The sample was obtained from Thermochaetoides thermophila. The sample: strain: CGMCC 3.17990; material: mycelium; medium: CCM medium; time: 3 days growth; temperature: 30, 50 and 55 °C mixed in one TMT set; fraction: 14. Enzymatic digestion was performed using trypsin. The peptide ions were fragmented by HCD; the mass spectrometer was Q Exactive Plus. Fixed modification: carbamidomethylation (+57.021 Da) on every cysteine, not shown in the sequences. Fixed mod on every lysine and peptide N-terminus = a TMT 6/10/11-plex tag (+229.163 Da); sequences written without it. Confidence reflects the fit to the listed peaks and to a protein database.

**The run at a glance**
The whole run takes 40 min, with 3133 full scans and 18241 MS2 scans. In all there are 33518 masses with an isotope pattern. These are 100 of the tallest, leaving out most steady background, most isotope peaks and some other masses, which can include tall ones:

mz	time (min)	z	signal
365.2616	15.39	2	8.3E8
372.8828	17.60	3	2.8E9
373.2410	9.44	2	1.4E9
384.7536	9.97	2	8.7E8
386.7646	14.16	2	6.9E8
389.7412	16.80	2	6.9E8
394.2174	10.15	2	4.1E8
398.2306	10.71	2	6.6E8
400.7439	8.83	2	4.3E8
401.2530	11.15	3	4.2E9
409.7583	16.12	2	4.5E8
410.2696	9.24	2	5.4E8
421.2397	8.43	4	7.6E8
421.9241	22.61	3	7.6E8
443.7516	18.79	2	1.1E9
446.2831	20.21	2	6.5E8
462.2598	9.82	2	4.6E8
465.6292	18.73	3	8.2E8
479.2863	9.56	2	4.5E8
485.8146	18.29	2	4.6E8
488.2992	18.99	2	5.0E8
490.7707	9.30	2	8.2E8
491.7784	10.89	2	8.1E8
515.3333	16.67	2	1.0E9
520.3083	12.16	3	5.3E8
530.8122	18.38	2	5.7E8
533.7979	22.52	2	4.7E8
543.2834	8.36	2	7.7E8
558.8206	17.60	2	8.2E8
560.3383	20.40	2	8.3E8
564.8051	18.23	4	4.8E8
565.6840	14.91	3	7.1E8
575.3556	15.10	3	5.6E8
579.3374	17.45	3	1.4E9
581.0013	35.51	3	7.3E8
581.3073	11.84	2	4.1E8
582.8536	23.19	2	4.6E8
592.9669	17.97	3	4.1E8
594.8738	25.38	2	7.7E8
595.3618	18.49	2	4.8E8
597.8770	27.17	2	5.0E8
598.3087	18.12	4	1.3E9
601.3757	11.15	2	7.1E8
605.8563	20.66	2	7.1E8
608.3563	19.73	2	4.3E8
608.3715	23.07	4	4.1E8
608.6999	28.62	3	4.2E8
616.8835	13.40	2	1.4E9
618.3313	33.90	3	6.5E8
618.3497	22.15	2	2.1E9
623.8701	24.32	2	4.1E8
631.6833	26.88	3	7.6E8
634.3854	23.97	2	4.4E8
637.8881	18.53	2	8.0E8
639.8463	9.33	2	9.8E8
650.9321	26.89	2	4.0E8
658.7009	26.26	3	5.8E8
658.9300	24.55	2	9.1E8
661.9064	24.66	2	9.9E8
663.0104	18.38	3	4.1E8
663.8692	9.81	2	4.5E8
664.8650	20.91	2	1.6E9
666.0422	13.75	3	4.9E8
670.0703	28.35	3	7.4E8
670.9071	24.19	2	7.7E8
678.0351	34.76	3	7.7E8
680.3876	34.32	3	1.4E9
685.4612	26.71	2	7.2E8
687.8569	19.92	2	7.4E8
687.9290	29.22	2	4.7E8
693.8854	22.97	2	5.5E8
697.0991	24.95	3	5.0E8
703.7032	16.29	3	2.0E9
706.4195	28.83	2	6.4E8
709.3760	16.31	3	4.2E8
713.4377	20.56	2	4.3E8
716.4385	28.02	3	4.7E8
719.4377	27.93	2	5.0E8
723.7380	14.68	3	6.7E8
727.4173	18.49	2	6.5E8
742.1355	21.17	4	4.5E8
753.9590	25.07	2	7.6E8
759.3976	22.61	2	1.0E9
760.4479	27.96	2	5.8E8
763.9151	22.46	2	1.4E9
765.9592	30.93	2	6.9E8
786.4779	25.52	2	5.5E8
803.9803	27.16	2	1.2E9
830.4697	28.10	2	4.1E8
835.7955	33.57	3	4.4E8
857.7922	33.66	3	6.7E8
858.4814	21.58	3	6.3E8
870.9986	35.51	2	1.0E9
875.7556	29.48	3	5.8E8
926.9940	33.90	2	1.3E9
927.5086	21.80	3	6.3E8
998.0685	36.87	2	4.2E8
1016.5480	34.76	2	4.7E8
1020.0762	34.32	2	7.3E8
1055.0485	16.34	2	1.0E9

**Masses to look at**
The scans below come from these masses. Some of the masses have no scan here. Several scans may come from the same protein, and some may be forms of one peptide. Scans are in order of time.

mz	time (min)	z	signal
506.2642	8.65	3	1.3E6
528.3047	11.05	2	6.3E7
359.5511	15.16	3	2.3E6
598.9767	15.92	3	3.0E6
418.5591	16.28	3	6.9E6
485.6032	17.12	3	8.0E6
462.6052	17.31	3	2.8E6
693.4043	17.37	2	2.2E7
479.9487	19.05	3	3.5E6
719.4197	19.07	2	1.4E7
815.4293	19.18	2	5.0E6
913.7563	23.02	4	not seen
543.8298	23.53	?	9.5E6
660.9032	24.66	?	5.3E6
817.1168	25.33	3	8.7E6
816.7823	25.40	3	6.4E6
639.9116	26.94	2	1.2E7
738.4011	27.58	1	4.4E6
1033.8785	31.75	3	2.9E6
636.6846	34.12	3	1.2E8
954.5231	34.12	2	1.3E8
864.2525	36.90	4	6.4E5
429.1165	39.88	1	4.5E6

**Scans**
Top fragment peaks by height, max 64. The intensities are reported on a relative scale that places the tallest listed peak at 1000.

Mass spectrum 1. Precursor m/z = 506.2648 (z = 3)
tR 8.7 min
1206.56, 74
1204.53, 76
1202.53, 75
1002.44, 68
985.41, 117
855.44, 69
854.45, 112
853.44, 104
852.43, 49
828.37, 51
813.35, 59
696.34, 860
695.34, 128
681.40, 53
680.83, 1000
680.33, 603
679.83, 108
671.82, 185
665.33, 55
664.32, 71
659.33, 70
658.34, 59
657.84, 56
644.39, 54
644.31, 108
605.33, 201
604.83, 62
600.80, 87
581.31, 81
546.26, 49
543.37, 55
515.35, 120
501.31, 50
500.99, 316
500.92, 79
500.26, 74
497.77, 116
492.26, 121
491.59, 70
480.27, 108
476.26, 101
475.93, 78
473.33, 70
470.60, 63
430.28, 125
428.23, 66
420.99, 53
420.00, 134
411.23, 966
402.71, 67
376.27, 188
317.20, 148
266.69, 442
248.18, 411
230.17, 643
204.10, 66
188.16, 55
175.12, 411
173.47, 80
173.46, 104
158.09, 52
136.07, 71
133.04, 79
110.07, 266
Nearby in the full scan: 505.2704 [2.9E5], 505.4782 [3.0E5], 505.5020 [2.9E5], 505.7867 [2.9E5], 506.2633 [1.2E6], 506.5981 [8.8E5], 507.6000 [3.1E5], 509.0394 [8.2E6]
Peak labels:
133.04,imm. C(cam)
136.07,imm. Y
158.09,y1-NH3
175.12,y1
230.17,whole tag
266.69,y2^2+
317.20,b1
402.71,y4-NH3^2+
411.23,y4^2+
480.27,b2
500.26,precursor-H2O^3+
515.35,y2-NH3
581.31,b3
600.80,y7^2+
644.39,y3-NH3
696.34,b4
985.41,b6
Peptide call: SYTDCEKR
Est. probability: 99%
From: DNA-directed RNA polymerase subunit beta (CTHT_0045510, G0S9E0, Chaetomium thermophilum)

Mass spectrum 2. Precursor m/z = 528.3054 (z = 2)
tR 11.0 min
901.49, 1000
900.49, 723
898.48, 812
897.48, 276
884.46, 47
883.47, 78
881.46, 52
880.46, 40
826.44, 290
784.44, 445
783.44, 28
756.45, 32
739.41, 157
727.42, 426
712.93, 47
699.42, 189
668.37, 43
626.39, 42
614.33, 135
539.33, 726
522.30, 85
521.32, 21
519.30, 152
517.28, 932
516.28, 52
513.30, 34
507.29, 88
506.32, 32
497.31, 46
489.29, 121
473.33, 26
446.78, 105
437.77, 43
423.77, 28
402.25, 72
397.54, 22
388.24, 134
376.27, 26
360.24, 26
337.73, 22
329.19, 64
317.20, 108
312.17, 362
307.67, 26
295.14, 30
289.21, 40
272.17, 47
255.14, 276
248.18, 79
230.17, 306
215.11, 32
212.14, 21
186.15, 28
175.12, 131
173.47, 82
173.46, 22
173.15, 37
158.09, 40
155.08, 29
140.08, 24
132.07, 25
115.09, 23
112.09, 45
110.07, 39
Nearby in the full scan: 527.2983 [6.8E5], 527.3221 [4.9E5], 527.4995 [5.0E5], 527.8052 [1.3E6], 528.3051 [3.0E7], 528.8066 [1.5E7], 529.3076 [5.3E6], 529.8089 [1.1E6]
Peak labels:
112.09,imm. R-NH3
155.08,int. GP
158.09,y1-NH3
175.12,y1
230.17,whole tag
255.14,y2-NH3
272.17,y2
289.21,a1
312.17,y3-NH3
317.20,b1
329.19,y3
360.24,a2
388.24,b2
489.29,a3
517.28,b3
519.30,precursor-H2O^2+
522.30,y5-NH3
539.33,y5
614.33,b4
668.37,y6
699.42,a5
727.42,b5
739.41,y7
756.45,a6
784.44,b6
Peptide call: SAEPLGPR
Est. probability: 99%
From: Ubiquitin carboxyl-terminal hydrolase (CTHT_0032880, G0S5G5, Chaetomium thermophilum)

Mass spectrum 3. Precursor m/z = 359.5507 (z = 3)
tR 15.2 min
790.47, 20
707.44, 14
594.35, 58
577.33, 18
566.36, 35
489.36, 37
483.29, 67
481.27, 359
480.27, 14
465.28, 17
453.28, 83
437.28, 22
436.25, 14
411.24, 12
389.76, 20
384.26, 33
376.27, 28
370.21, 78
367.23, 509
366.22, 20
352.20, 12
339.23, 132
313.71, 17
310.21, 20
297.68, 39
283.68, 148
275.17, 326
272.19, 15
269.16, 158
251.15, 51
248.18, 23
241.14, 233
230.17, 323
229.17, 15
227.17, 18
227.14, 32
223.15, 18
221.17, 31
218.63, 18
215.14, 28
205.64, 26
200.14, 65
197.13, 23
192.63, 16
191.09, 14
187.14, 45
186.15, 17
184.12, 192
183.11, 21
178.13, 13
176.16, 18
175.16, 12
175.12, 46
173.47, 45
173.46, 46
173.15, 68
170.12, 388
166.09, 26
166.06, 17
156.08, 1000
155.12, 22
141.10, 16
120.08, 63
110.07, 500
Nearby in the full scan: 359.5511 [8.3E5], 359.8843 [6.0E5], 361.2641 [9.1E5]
Peak labels:
110.07,imm. H
156.08,y1
184.12,b1^2+
187.14,int. LT-CO
197.13,int. LT-H2O
215.14,int. LT
227.17,int. IL
230.17,whole tag
241.14,b2^2+
251.15,y2-H2O
269.16,y2
297.68,b3^2+
339.23,a1
352.20,y3-H2O
367.23,b1
370.21,y3
453.28,a2
465.28,y4-H2O
481.27,b2
483.29,y4
566.36,a3
577.33,b3-NH3
594.35,b3
707.44,b4
790.47,b5-H2O
Peptide call: HNILTLH
Est. probability: 98%
From: Phosphoenolpyruvate carboxykinase (ATP) (CTHT_0044390, G0S935, Chaetomium thermophilum)

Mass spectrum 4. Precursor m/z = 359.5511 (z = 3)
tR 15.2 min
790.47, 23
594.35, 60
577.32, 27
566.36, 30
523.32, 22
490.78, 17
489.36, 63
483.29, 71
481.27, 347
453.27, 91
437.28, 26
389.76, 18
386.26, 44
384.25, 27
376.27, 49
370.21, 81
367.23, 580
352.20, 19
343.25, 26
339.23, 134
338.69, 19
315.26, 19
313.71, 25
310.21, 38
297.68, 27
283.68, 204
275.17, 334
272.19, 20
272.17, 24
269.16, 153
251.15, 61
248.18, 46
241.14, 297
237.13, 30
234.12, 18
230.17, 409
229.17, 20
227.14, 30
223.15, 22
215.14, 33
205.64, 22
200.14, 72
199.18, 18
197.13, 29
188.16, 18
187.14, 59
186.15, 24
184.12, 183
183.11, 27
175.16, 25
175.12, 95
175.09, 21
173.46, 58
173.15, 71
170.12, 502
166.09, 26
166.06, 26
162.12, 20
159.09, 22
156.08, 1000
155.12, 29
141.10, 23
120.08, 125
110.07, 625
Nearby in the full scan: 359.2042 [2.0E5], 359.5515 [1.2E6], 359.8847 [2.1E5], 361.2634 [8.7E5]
Same precursor as scan 3 and at about the same time. Shared peaks include that scan's b2, b2^2+, b3, b3^2+, y1, y2, y3 and y4.
Peak labels:
110.07,imm. H
156.08,y1
184.12,b1^2+
187.14,int. LT-CO
197.13,int. LT-H2O
215.14,int. LT
230.17,whole tag
241.14,b2^2+
251.15,y2-H2O
269.16,y2
297.68,b3^2+
339.23,a1
352.20,y3-H2O
367.23,b1
370.21,y3
453.27,a2
481.27,b2
483.29,y4
566.36,a3
577.32,b3-NH3
594.35,b3
790.47,b5-H2O
Peptide call: HNILTLH
Est. probability: 98%
From: Phosphoenolpyruvate carboxykinase (ATP) (CTHT_0044390, G0S935, Chaetomium thermophilum)

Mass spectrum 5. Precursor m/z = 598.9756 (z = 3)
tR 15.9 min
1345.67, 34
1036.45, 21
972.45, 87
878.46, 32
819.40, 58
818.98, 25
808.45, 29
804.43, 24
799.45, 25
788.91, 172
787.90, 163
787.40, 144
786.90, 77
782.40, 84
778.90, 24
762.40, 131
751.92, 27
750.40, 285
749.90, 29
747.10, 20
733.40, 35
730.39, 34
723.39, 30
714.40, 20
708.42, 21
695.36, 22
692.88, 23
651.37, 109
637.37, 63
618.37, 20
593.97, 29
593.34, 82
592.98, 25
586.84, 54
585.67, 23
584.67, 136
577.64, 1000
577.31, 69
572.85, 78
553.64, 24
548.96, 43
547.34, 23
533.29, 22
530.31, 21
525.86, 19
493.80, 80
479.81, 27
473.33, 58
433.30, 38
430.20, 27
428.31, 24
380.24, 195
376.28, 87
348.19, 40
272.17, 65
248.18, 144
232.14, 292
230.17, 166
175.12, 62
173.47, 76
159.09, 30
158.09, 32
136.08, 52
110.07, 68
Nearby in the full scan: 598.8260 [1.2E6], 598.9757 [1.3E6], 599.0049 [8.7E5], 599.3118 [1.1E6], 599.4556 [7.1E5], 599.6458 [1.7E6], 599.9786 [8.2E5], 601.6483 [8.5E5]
Peak labels:
158.09,y1-NH3
159.09,imm. W
175.12,y1
230.17,whole tag
232.14,y2
380.24,b3^2+
430.20,y4-CH4SO
493.80,b6^2+
577.64,precursor-CH4SO^3+
586.84,b7^2+
592.98,precursor-H2O^3+
651.37,b8^2+
782.40,b10^2+
972.45,y9-CH4SO
1036.45,y9
Peptide call: GKDGGLWEM(ox)DGR
Est. probability: 98%
From: Ubiquitin carboxyl-terminal hydrolase (CTHT_0032880, G0S5G5, Chaetomium thermophilum)

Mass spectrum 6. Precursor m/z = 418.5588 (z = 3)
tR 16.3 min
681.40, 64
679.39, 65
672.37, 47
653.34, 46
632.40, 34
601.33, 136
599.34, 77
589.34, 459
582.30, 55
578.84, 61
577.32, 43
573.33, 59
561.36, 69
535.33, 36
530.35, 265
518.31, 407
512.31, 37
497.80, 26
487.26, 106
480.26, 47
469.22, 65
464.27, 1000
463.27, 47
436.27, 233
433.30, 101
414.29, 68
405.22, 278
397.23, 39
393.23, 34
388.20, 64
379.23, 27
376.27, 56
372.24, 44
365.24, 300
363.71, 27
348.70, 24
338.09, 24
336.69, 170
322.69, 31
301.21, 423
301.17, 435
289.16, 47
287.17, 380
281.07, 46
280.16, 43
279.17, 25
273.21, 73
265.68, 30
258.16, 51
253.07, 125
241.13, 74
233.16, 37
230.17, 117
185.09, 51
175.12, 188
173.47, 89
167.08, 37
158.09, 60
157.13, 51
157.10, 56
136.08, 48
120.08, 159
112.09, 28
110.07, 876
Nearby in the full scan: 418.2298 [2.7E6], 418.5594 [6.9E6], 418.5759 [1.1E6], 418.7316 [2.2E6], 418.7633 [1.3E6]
Peak labels:
110.07,imm. H
112.09,imm. R-NH3
120.08,imm. F
136.08,imm. Y
158.09,y1-NH3
175.12,y1
230.17,whole tag
258.16,y2-CH4SO
273.21,a1
301.17,b3^2+
301.21,b1
336.69,b4^2+
393.23,b5^2+
397.23,precursor-CH4SO^3+
405.22,y3-CH4SO
436.27,a2
464.27,b2
469.22,y3
518.31,y4-CH4SO
573.33,a3
582.30,y4
589.34,y5-CH4SO
601.33,b3
653.34,y5
672.37,b4
Peptide call: AYHALFM(ox)R
Est. probability: 99%
From: Phosphoenolpyruvate carboxykinase (ATP) (CTHT_0044390, G0S935, Chaetomium thermophilum)

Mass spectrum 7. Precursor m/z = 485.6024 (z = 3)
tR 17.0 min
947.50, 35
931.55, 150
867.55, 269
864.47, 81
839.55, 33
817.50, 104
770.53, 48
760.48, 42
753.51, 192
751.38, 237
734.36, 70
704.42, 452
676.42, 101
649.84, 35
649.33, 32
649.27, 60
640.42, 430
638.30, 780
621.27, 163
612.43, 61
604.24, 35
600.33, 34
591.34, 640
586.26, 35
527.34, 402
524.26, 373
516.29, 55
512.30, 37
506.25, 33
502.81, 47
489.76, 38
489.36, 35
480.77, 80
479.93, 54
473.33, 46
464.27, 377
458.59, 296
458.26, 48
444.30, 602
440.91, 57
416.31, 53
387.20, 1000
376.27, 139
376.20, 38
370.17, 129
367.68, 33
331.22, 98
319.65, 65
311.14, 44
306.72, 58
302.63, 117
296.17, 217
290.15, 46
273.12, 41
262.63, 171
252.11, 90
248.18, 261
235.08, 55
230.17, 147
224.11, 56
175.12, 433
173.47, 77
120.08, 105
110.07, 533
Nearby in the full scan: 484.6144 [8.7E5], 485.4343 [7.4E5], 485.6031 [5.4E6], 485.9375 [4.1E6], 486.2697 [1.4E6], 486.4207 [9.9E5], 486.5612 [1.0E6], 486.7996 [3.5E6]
Peak labels:
110.07,imm. H
175.12,y1
224.11,int. NH-CO
230.17,whole tag
252.11,int. NH
262.63,y4^2+
273.12,y2-NH3
290.15,y2
311.14,y5-NH3^2+
319.65,y5^2+
331.22,b1
367.68,y6-NH3^2+
370.17,y3-NH3
376.20,y6^2+
387.20,y3
416.31,a2
444.30,b2
464.27,precursor-CH4SO^3+
479.93,precursor-NH3^3+
506.25,y4-H2O
524.26,y4
527.34,b3-CH4SO
591.34,b3
621.27,y5-NH3
638.30,y5
640.42,b4-CH4SO
676.42,a4
704.42,b4
734.36,y6-NH3
751.38,y6
753.51,b5-CH4SO
817.50,b5
864.47,y7
867.55,b6-CH4SO
931.55,b6
947.50,y8-CH4SO
Peptide call: TLM(ox)LLNHPDR
Est. probability: 99%
From: Mitochondrial import inner membrane translocase subunit TIM14 (CTHT_0025290, G0S5X7, Chaetomium thermophilum)

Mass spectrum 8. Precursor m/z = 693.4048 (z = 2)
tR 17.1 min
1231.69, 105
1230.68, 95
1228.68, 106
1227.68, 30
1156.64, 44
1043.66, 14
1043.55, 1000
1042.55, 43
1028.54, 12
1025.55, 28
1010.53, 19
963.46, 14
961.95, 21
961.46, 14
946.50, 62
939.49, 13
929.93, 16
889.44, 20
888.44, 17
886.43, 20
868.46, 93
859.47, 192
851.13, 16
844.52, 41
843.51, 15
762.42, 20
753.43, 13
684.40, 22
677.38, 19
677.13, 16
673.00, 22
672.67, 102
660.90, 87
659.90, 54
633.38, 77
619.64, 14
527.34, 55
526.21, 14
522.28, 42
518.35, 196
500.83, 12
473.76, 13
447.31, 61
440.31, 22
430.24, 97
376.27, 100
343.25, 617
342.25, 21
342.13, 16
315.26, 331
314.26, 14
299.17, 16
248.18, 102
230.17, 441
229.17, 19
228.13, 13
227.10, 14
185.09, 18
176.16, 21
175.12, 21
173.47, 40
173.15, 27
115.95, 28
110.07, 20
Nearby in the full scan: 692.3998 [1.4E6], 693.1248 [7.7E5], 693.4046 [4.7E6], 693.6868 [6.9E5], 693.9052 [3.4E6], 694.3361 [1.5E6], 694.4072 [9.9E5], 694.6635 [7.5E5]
Peak labels:
185.09,int. PS
227.10,int. PE
230.17,whole tag
315.26,a1
342.13,int. PED
343.25,b1
376.27,y1
430.24,y6^2+
440.31,b2
447.31,y2
473.76,y7^2+
518.35,y3
522.28,y8^2+
526.21,int. PSPED
527.34,b3
633.38,y4
684.40,precursor-H2O^2+
753.43,b5
762.42,y5
859.47,y6
868.46,b6
939.49,b7
946.50,y7
1010.53,b8
1025.55,y8-H2O
1043.55,y8
Peptide call: IPSPEDAAK
Est. probability: 99%
From: Putative transcription factor (CTHT_0036900, G0S7M9, Chaetomium thermophilum)

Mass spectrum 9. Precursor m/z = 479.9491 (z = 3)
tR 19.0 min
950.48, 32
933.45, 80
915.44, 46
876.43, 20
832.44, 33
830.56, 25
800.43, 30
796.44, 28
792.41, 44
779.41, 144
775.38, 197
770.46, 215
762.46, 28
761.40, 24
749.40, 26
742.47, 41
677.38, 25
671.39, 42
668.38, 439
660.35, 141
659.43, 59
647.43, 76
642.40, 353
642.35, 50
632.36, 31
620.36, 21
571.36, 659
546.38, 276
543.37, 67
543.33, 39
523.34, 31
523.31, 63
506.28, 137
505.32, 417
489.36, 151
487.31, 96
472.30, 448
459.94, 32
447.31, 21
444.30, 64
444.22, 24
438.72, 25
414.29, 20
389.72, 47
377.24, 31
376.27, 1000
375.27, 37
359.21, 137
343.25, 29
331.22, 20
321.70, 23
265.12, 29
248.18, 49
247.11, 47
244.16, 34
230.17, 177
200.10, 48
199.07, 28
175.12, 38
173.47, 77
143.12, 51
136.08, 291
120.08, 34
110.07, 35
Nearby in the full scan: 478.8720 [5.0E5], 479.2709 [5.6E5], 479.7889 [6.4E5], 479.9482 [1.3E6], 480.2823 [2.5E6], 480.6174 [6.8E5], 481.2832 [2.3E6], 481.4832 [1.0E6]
Peak labels:
136.08,imm. Y
200.10,int. AQ
230.17,whole tag
244.16,y2-H2O^2+
331.22,a1
359.21,b1
376.27,y1
389.72,y4-H2O^2+
444.30,a2
472.30,b2
487.31,y2-H2O
505.32,y2
543.37,a3
571.36,b3
642.40,b4
668.38,y3
742.47,a5
770.46,b5
779.41,y4-NH3
796.44,y4
Peptide call: ELVAQYEK
Est. probability: 99%
From: Elongation factor G, mitochondrial (MEF1, G0SBX5, Chaetomium thermophilum)

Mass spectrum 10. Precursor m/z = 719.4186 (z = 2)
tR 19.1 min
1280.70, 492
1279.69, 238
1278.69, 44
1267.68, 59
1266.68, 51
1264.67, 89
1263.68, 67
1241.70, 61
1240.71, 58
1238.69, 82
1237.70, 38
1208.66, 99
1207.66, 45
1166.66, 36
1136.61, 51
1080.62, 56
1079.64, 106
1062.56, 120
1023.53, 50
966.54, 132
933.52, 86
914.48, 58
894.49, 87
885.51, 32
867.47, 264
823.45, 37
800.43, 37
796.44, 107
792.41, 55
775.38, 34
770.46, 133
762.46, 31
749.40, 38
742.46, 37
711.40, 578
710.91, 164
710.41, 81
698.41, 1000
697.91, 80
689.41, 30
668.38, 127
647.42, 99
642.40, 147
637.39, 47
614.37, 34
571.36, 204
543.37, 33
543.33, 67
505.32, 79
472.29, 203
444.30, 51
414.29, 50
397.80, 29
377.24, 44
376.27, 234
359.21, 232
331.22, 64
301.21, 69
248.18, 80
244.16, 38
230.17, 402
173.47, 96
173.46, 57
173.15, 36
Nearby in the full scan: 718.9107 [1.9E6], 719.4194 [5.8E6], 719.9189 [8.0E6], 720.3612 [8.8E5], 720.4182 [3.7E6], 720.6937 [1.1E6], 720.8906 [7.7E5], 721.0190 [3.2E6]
The same neutral mass as scan 9, at another charge and at about the same time. Shared peaks include scan 9's b2, b3, b4, b5, y1, y2, y3 and y4.
Peak labels:
230.17,whole tag
331.22,a1
359.21,b1
376.27,y1
444.30,a2
472.29,b2
505.32,y2
543.37,a3
571.36,b3
642.40,b4
668.38,y3
710.91,precursor-NH3^2+
742.46,a5
770.46,b5
796.44,y4
867.47,y5
933.52,b6
966.54,y6
1062.56,b7
Peptide call: ELVAQYEK
Est. probability: 99%
From: Elongation factor G, mitochondrial (MEF1, G0SBX5, Chaetomium thermophilum)

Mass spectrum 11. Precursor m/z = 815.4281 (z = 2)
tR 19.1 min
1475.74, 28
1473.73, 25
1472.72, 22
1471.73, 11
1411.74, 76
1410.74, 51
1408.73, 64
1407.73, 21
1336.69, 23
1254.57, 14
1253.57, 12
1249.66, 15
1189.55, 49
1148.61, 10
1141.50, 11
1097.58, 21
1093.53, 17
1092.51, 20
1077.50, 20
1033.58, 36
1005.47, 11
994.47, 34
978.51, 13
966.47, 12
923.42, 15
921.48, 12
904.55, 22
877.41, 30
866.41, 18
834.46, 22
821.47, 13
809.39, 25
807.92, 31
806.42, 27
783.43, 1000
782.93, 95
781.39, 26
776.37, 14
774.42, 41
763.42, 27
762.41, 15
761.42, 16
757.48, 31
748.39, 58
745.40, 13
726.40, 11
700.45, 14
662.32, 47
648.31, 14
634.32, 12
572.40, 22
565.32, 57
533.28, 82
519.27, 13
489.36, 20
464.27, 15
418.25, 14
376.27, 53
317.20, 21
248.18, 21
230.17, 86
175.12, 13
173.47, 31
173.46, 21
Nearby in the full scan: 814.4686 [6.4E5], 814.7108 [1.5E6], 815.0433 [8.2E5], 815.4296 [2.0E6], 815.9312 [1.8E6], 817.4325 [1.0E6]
Peak labels:
230.17,whole tag
317.20,b1
376.27,y1
418.25,b2
489.36,y2
533.28,b3
572.40,y3-CH4SO
634.32,a4
662.32,b4
700.45,y5-CH4SO
757.48,y6-CH4SO
781.39,a5
783.43,precursor-CH4SO^2+
806.42,precursor-H2O^2+
809.39,b5
821.47,y6
866.41,b6
904.55,y7-CH4SO
923.42,b7
966.47,a8
994.47,b8
1033.58,y8-CH4SO
1077.50,b9-CH4SO
1097.58,y8
1141.50,b9
1148.61,y9-CH4SO
1249.66,y10-CH4SO
Peptide call: STDEFGGAM(ox)LK
Est. probability: 99%
From: 26S proteasome regulatory subunit 6A (CTHT_0034780, G0S6F9, Chaetomium thermophilum)

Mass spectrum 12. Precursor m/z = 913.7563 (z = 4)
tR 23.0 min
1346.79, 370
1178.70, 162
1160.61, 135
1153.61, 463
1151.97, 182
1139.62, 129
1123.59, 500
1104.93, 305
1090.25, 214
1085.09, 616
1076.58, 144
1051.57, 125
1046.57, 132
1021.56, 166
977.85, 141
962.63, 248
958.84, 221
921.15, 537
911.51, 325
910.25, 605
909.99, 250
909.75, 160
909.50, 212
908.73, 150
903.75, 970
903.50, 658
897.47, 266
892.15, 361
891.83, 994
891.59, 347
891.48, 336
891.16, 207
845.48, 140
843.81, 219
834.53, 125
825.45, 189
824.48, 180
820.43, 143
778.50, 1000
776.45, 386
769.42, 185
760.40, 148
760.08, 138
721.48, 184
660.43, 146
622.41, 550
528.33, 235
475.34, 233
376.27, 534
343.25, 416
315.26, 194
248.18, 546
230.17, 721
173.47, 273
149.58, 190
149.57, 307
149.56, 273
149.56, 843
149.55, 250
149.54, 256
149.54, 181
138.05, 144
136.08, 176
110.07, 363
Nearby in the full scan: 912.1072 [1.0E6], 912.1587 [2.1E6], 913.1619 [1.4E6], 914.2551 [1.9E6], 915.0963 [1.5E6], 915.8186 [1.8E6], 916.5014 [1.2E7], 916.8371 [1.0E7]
Peak labels:
110.07,imm. H
136.08,imm. Y
230.17,whole tag
315.26,a1
343.25,b1
376.27,y1
475.34,y2
528.33,b3
622.41,y3
721.48,y4
769.42,b18^3+
776.45,b12^2+
778.50,y5
824.48,b7
825.45,b20^3+
843.81,y19^3+
891.59,y6
897.47,b22^3+
909.50,precursor-NH3^4+
909.75,precursor-NH3^4+ 13C
909.99,precursor-NH3^4+ 13C2
911.51,b8
921.15,b23^3+
958.84,b24^3+
962.63,y7
977.85,b25^3+
1076.58,b17-NH3^2+
1085.09,b17^2+
1123.59,b10
1153.61,b18^2+
1178.70,y9
1346.79,y11
Peptide call: INAPAGASPN(deam)AKPQYTQHPASEAIGVFVK
Est. probability: 95%
From: Nucleoporin POM33 (POM33, G0S6T0, Chaetomium thermophilum)

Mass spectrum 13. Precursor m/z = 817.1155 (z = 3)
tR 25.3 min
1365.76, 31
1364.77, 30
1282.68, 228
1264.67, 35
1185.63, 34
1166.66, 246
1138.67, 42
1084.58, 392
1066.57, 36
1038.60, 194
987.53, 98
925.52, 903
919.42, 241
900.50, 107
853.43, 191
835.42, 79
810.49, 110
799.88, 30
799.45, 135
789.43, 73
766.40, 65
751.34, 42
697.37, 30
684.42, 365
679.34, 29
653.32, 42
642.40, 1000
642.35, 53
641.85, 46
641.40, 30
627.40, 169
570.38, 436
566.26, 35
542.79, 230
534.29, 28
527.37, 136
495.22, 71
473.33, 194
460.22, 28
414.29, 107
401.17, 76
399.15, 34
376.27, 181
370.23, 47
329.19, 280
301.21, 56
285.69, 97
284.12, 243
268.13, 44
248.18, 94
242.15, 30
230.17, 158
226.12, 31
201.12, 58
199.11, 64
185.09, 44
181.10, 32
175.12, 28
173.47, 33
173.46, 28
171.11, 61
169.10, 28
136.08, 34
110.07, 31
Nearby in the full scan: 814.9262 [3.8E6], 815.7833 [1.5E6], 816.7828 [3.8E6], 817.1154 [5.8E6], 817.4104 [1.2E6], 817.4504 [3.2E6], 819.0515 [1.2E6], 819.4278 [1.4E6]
Peak labels:
169.10,int. PA
171.11,int. PT-CO
181.10,int. PT-H2O
185.09,int. PS
199.11,int. PT
226.12,int. QP
230.17,whole tag
242.15,int. IQ
284.12,int. DPA
285.69,y3^2+
301.21,b1
376.27,y1
399.15,int. DPAD
401.17,int. PSTD
414.29,b2
473.33,y2
527.37,b3
542.79,y9^2+
570.38,y3
627.40,y4
641.85,y11^2+
642.35,y11^2+ 13C
642.40,b4
684.42,y5
697.37,y12-NH3^2+
799.45,y6
810.49,b6
900.50,y7
925.52,b7
987.53,y8
1038.60,b8
1066.57,y9-H2O
1084.58,y9
1166.66,b9
1185.63,y10
1264.67,y11-H2O
1282.68,y11
1364.77,b11
1365.76,b11 13C
Peptide call: ALLDPADIQPTPSTDGGPPK at M+1
Est. probability: 99%
From: Putative transcription factor (CTHT_0036900, G0S7M9, Chaetomium thermophilum)

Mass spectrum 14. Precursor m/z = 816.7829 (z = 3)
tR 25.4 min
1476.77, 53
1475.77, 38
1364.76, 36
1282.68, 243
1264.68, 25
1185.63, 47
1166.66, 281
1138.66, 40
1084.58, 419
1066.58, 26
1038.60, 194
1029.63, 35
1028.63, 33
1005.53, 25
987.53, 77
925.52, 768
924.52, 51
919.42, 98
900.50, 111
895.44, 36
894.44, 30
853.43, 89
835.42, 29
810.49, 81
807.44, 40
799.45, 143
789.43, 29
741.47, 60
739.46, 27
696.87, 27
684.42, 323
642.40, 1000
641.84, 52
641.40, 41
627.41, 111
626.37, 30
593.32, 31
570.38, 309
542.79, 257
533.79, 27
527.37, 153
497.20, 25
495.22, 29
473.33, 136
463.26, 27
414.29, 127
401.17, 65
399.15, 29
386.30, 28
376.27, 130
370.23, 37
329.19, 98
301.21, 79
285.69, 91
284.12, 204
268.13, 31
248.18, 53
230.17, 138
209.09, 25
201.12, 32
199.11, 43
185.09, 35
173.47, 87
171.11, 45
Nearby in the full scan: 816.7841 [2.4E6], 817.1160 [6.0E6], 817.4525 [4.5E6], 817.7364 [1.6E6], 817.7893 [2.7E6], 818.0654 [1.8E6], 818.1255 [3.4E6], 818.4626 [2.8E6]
Peak labels:
171.11,int. PT-CO
185.09,int. PS
199.11,int. PT
230.17,whole tag
284.12,int. DPA
285.69,y3^2+
301.21,b1
376.27,y1
386.30,a2
399.15,int. DPAD
401.17,int. PSTD
414.29,b2
473.33,y2
527.37,b3
533.79,y9-H2O^2+
542.79,y9^2+
570.38,y3
593.32,y10^2+
627.41,y4
641.84,y11^2+
642.40,b4
684.42,y5
696.87,y12-H2O^2+
739.46,b5
799.45,y6
810.49,b6
900.50,y7
925.52,b7
987.53,y8
1038.60,b8
1066.58,y9-H2O
1084.58,y9
1138.66,a9
1166.66,b9
1185.63,y10
1264.68,y11-H2O
1282.68,y11
1364.76,b11
Peptide call: ALLDPADIQPTPSTDGGPPK
Est. probability: 99%
From: Putative transcription factor (CTHT_0036900, G0S7M9, Chaetomium thermophilum)

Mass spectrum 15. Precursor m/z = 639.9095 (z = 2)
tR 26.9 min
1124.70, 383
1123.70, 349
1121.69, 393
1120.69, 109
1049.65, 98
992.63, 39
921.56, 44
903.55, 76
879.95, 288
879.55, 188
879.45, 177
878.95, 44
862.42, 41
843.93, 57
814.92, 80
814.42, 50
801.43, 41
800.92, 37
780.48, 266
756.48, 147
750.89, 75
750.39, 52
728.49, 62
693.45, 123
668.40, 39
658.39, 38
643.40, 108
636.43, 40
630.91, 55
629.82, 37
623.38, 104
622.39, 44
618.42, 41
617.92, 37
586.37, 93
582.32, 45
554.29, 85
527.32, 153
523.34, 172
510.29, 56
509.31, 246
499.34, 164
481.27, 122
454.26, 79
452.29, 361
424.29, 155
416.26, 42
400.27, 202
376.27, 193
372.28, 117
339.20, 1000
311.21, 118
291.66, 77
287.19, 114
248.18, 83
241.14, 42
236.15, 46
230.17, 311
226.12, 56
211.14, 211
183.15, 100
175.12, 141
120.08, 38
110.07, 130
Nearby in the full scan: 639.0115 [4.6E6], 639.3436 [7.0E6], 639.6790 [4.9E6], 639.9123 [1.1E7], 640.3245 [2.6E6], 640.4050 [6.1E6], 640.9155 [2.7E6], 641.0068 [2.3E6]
Peak labels:
120.08,imm. F
230.17,whole tag
287.19,b1
372.28,a2
376.27,y1
400.27,b2
499.34,b3
523.34,y2
586.37,b4
618.42,y3-H2O
630.91,precursor-H2O^2+
636.43,y3
643.40,b5
693.45,y4
728.49,a6
756.48,b6
780.48,y5
879.55,y6
903.55,b7
992.63,y7
Peptide call: GIVSGIFK
Est. probability: 99%
From: Putative transcription factor (CTHT_0036900, G0S7M9, Chaetomium thermophilum)

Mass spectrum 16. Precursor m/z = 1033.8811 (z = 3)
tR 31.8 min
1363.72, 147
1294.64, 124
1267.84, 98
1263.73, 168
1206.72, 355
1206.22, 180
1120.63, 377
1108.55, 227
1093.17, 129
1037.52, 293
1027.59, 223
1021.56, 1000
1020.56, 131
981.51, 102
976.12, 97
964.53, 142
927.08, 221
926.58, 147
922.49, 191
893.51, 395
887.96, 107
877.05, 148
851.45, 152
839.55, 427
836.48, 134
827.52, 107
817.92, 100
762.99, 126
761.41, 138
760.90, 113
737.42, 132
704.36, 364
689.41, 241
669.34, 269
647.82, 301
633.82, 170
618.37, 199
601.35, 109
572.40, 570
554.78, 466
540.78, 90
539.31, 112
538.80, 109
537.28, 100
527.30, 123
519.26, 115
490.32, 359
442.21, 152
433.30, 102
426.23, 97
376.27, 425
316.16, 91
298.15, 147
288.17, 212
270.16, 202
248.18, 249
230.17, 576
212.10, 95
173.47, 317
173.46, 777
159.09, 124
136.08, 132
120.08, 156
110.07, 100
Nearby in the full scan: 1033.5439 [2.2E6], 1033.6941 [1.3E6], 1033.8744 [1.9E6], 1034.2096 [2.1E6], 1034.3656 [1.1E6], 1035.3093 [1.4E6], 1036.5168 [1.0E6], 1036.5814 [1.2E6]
Peak labels:
110.07,imm. H
120.08,imm. F
159.09,imm. W
230.17,whole tag
376.27,y1
426.23,b5^2+
433.30,y2
490.32,y3
519.26,b7^2+
527.30,int. WLLN
554.78,b8^2+
601.35,y4-NH3
618.37,y4
647.82,b9^2+
689.41,y5
704.36,b10^2+
737.42,b4
760.90,b11^2+
761.41,b11^2+ 13C
817.92,b12^2+
836.48,y6
851.45,b5
887.96,b14-H2O^2+
893.51,y7
922.49,b6
964.53,y8
1021.56,y9
1037.52,b7
1108.55,b8
1120.63,y10
1294.64,b9
1363.72,y12
Peptide call: IEQHNAN(deam)AWLLNTGWVGAGFAQGGK at M+1
Est. probability: 90%
From: Phosphoenolpyruvate carboxykinase (ATP) (CTHT_0044390, G0S935, Chaetomium thermophilum)

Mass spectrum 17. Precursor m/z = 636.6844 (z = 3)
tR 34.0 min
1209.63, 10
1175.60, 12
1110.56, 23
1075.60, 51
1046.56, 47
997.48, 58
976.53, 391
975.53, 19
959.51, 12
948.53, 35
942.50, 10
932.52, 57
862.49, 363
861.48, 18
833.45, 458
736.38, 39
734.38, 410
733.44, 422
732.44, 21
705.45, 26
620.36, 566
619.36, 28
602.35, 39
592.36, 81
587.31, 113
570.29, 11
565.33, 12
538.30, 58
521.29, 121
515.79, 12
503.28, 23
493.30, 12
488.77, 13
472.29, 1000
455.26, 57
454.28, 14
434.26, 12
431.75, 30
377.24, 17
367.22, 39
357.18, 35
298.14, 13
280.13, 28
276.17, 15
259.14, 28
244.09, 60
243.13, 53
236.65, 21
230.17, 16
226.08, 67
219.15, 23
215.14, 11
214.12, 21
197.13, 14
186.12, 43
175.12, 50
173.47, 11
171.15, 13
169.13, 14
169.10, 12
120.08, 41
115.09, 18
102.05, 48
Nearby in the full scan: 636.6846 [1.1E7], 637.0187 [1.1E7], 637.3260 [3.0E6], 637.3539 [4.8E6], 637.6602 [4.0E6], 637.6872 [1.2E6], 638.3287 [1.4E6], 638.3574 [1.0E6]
Peak labels:
102.05,imm. E
120.08,imm. F
169.13,int. PV-CO
175.12,y1
186.12,int. NV-CO
197.13,int. PV
214.12,int. NV
215.14,int. LE-CO
226.08,int. EN-H2O
230.17,whole tag
236.65,y4^2+
243.13,int. LE
244.09,int. EN
259.14,y2-NH3
276.17,y2
357.18,int. LEN
377.24,b1
434.26,b2
454.28,y4-H2O
455.26,y4-NH3
472.29,y4
493.30,a3
503.28,b3-H2O
521.29,b3
570.29,y5-NH3
587.31,y5
592.36,a4
602.35,b4-H2O
620.36,b4
705.45,a5
733.44,b5
734.38,y6
833.45,y7
862.49,b6
932.52,y8
948.53,a7
959.51,b7-NH3
976.53,b7
1046.56,y9
1075.60,b8
1175.60,y10
Peptide call: FGSVLENVVFDPVTR
Est. probability: 99%
From: Phosphoenolpyruvate carboxykinase (ATP) (CTHT_0044390, G0S935, Chaetomium thermophilum)

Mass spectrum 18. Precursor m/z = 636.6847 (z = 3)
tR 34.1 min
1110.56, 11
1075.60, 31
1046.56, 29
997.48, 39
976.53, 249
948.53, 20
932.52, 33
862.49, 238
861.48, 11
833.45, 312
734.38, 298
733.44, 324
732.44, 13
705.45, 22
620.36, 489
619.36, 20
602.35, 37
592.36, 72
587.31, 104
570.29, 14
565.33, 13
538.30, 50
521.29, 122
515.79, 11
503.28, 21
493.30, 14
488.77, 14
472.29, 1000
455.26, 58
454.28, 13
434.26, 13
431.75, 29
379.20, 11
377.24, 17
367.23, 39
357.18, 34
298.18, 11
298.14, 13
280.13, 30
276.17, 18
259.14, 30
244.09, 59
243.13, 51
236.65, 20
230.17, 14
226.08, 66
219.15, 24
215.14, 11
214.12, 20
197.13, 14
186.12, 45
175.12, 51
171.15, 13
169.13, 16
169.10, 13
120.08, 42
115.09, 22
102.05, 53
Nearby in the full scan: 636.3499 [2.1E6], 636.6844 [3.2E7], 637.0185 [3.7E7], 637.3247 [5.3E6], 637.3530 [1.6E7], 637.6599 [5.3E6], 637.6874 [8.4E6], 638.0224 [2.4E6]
The same precursor as scan 17 and at about the same time. The peaks in common include scan 17's y2, y4, y4^2+, y5, y6, y7, y8 and y9.
Peak labels:
102.05,imm. E
120.08,imm. F
169.13,int. PV-CO
175.12,y1
186.12,int. NV-CO
197.13,int. PV
214.12,int. NV
215.14,int. LE-CO
226.08,int. EN-H2O
230.17,whole tag
236.65,y4^2+
243.13,int. LE
244.09,int. EN
259.14,y2-NH3
276.17,y2
298.18,int. PVT
357.18,int. LEN
377.24,b1
434.26,b2
454.28,y4-H2O
455.26,y4-NH3
472.29,y4
493.30,a3
503.28,b3-H2O
521.29,b3
570.29,y5-NH3
587.31,y5
592.36,a4
602.35,b4-H2O
620.36,b4
705.45,a5
733.44,b5
734.38,y6
833.45,y7
862.49,b6
932.52,y8
948.53,a7
976.53,b7
1046.56,y9
1075.60,b8
Peptide call: FGSVLENVVFDPVTR
Est. probability: 99%
From: Phosphoenolpyruvate carboxykinase (ATP) (CTHT_0044390, G0S935, Chaetomium thermophilum)

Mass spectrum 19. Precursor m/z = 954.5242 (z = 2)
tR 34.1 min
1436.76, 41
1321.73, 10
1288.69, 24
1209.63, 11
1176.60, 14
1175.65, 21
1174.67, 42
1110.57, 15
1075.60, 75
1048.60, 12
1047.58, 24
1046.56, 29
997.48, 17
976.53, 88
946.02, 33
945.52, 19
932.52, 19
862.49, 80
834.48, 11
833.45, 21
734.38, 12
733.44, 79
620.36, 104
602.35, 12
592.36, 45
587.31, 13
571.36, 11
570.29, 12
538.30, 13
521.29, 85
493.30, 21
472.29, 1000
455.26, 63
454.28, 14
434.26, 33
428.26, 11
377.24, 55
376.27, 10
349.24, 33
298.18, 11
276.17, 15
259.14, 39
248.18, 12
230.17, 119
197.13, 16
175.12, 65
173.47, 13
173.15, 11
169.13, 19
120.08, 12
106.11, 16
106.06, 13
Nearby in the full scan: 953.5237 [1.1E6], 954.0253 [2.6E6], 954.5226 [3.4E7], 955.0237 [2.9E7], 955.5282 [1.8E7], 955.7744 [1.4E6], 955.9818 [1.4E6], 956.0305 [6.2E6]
Same neutral mass as scan 18, in a different charge state and at about the same time. Recurring here: that scan's y1, y2, y4, y5, y6, y7, y8 and y9.
Peak labels:
120.08,imm. F
169.13,int. PV-CO
175.12,y1
197.13,int. PV
230.17,whole tag
259.14,y2-NH3
276.17,y2
298.18,int. PVT
349.24,a1
377.24,b1
434.26,b2
454.28,y4-H2O
455.26,y4-NH3
472.29,y4
493.30,a3
521.29,b3
570.29,y5-NH3
587.31,y5
592.36,a4
602.35,b4-H2O
620.36,b4
733.44,b5
734.38,y6
833.45,y7
862.49,b6
932.52,y8
945.52,precursor-H2O^2+
946.02,precursor-NH3^2+
976.53,b7
1046.56,y9
1075.60,b8
1174.67,b9
1288.69,y11
1321.73,b10
1436.76,b11
Peptide call: FGSVLENVVFDPVTR
Est. probability: 99%
From: Phosphoenolpyruvate carboxykinase (ATP) (CTHT_0044390, G0S935, Chaetomium thermophilum)

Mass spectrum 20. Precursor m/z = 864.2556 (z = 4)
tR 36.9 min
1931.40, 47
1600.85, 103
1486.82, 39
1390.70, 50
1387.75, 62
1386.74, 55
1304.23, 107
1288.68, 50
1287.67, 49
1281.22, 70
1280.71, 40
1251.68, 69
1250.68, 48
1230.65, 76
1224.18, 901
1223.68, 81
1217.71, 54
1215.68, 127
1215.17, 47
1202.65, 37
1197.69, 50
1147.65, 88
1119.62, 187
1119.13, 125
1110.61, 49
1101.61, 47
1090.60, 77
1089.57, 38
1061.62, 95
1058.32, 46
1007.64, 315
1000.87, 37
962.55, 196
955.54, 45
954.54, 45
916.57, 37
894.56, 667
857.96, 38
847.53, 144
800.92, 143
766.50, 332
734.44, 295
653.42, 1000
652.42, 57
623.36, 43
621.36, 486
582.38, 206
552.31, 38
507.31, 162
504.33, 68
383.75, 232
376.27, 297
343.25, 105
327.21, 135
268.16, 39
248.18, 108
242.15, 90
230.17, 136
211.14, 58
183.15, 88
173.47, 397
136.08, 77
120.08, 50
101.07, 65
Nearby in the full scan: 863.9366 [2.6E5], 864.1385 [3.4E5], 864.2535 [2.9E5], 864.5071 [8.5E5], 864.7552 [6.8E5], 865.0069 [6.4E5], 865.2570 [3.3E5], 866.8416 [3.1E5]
Peak labels:
101.07,imm. Q
120.08,imm. F
183.15,int. IP-CO
211.14,int. IP
230.17,whole tag
242.15,int. IQ
268.16,int. PIG
343.25,b1
376.27,y1
507.31,y2
552.31,int. PAAAIQ
582.38,b4
621.36,y3
653.42,b5
734.44,y4
766.50,b6
847.53,y5
894.56,b7
916.57,b14^2+
962.55,y6
1007.64,b8
1061.62,y7
1090.60,y15^2+
1110.61,y16-NH3^2+
1147.65,b18^2+
1215.17,y18-H2O^2+
1215.68,y18-NH3^2+
1217.71,y9
1224.18,y18^2+
1280.71,y19^2+
1281.22,y19^2+ 13C
1304.23,b21^2+
Peptide call: IPAAAIQIPIGAEKEFEGVVDIINMK
Est. probability: 99%
From: Elongation factor G, mitochondrial (MEF1, G0SBX5, Chaetomium thermophilum)

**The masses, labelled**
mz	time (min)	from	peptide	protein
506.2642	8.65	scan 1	SYTDCEKR	DNA-directed RNA polymerase subunit beta (G0S9E0)
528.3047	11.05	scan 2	SAEPLGPR	Ubiquitin carboxyl-terminal hydrolase (G0S5G5)
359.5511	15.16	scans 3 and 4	HNILTLH	Phosphoenolpyruvate carboxykinase (ATP) (G0S935)
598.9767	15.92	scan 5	GKDGGLWEM(ox)DGR	Ubiquitin carboxyl-terminal hydrolase (G0S5G5)
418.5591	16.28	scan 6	AYHALFM(ox)R	Phosphoenolpyruvate carboxykinase (ATP) (G0S935)
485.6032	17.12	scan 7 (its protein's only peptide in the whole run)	TLM(ox)LLNHPDR	Mitochondrial import inner membrane translocase subunit TIM14 (G0S5X7) (rests on one peptide)
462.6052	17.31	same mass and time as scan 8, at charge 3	IPSPEDAAK	Putative transcription factor (G0S7M9)
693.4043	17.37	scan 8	IPSPEDAAK	Putative transcription factor (G0S7M9)
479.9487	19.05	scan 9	ELVAQYEK	MEF1
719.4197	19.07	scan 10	ELVAQYEK	MEF1
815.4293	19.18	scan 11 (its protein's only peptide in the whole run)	STDEFGGAM(ox)LK	26S proteasome regulatory subunit 6A (G0S6F9) (rests on one peptide)
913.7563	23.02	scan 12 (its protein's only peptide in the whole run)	INAPAGASPN(deam)AKPQYTQHPASEAIGVFVK	POM33 (rests on one peptide)
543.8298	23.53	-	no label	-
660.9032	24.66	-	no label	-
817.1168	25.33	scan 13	ALLDPADIQPTPSTDGGPPK at M+1	Putative transcription factor (G0S7M9)
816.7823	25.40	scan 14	ALLDPADIQPTPSTDGGPPK	Putative transcription factor (G0S7M9)
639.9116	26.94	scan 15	GIVSGIFK	Putative transcription factor (G0S7M9)
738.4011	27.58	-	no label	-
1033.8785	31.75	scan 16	IEQHNAN(deam)AWLLNTGWVGAGFAQGGK at M+1	Phosphoenolpyruvate carboxykinase (ATP) (G0S935)
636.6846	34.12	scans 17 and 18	FGSVLENVVFDPVTR	Phosphoenolpyruvate carboxykinase (ATP) (G0S935)
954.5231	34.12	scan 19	FGSVLENVVFDPVTR	Phosphoenolpyruvate carboxykinase (ATP) (G0S935)
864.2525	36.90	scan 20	IPAAAIQIPIGAEKEFEGVVDIINMK	MEF1
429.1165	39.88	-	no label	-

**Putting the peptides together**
- Scans 2 and 5: 2 peptides of Ubiquitin carboxyl-terminal hydrolase (CTHT_0032880, G0S5G5, Chaetomium thermophilum). These scans cover residues 139-146 and 190-201 of its 250 residues.
- Scans 3, 4, 6, 16, 17, 18 and 19: 4 peptides of Phosphoenolpyruvate carboxykinase (ATP) (CTHT_0044390, G0S935, Chaetomium thermophilum). These scans cover residues 190-197, 274-280, 354-368 and 478-502 of its 594 residues.
- Scans 8, 13, 14 and 15: 3 peptides of Putative transcription factor (CTHT_0036900, G0S7M9, Chaetomium thermophilum). These scans cover residues 70-77, 156-175 and 325-333 of its 438 residues.
- Scans 9, 10 and 20: 2 peptides of Elongation factor G, mitochondrial (MEF1, G0SBX5, Chaetomium thermophilum). These scans cover residues 751-776 and 1277-1284 of its 1292 residues.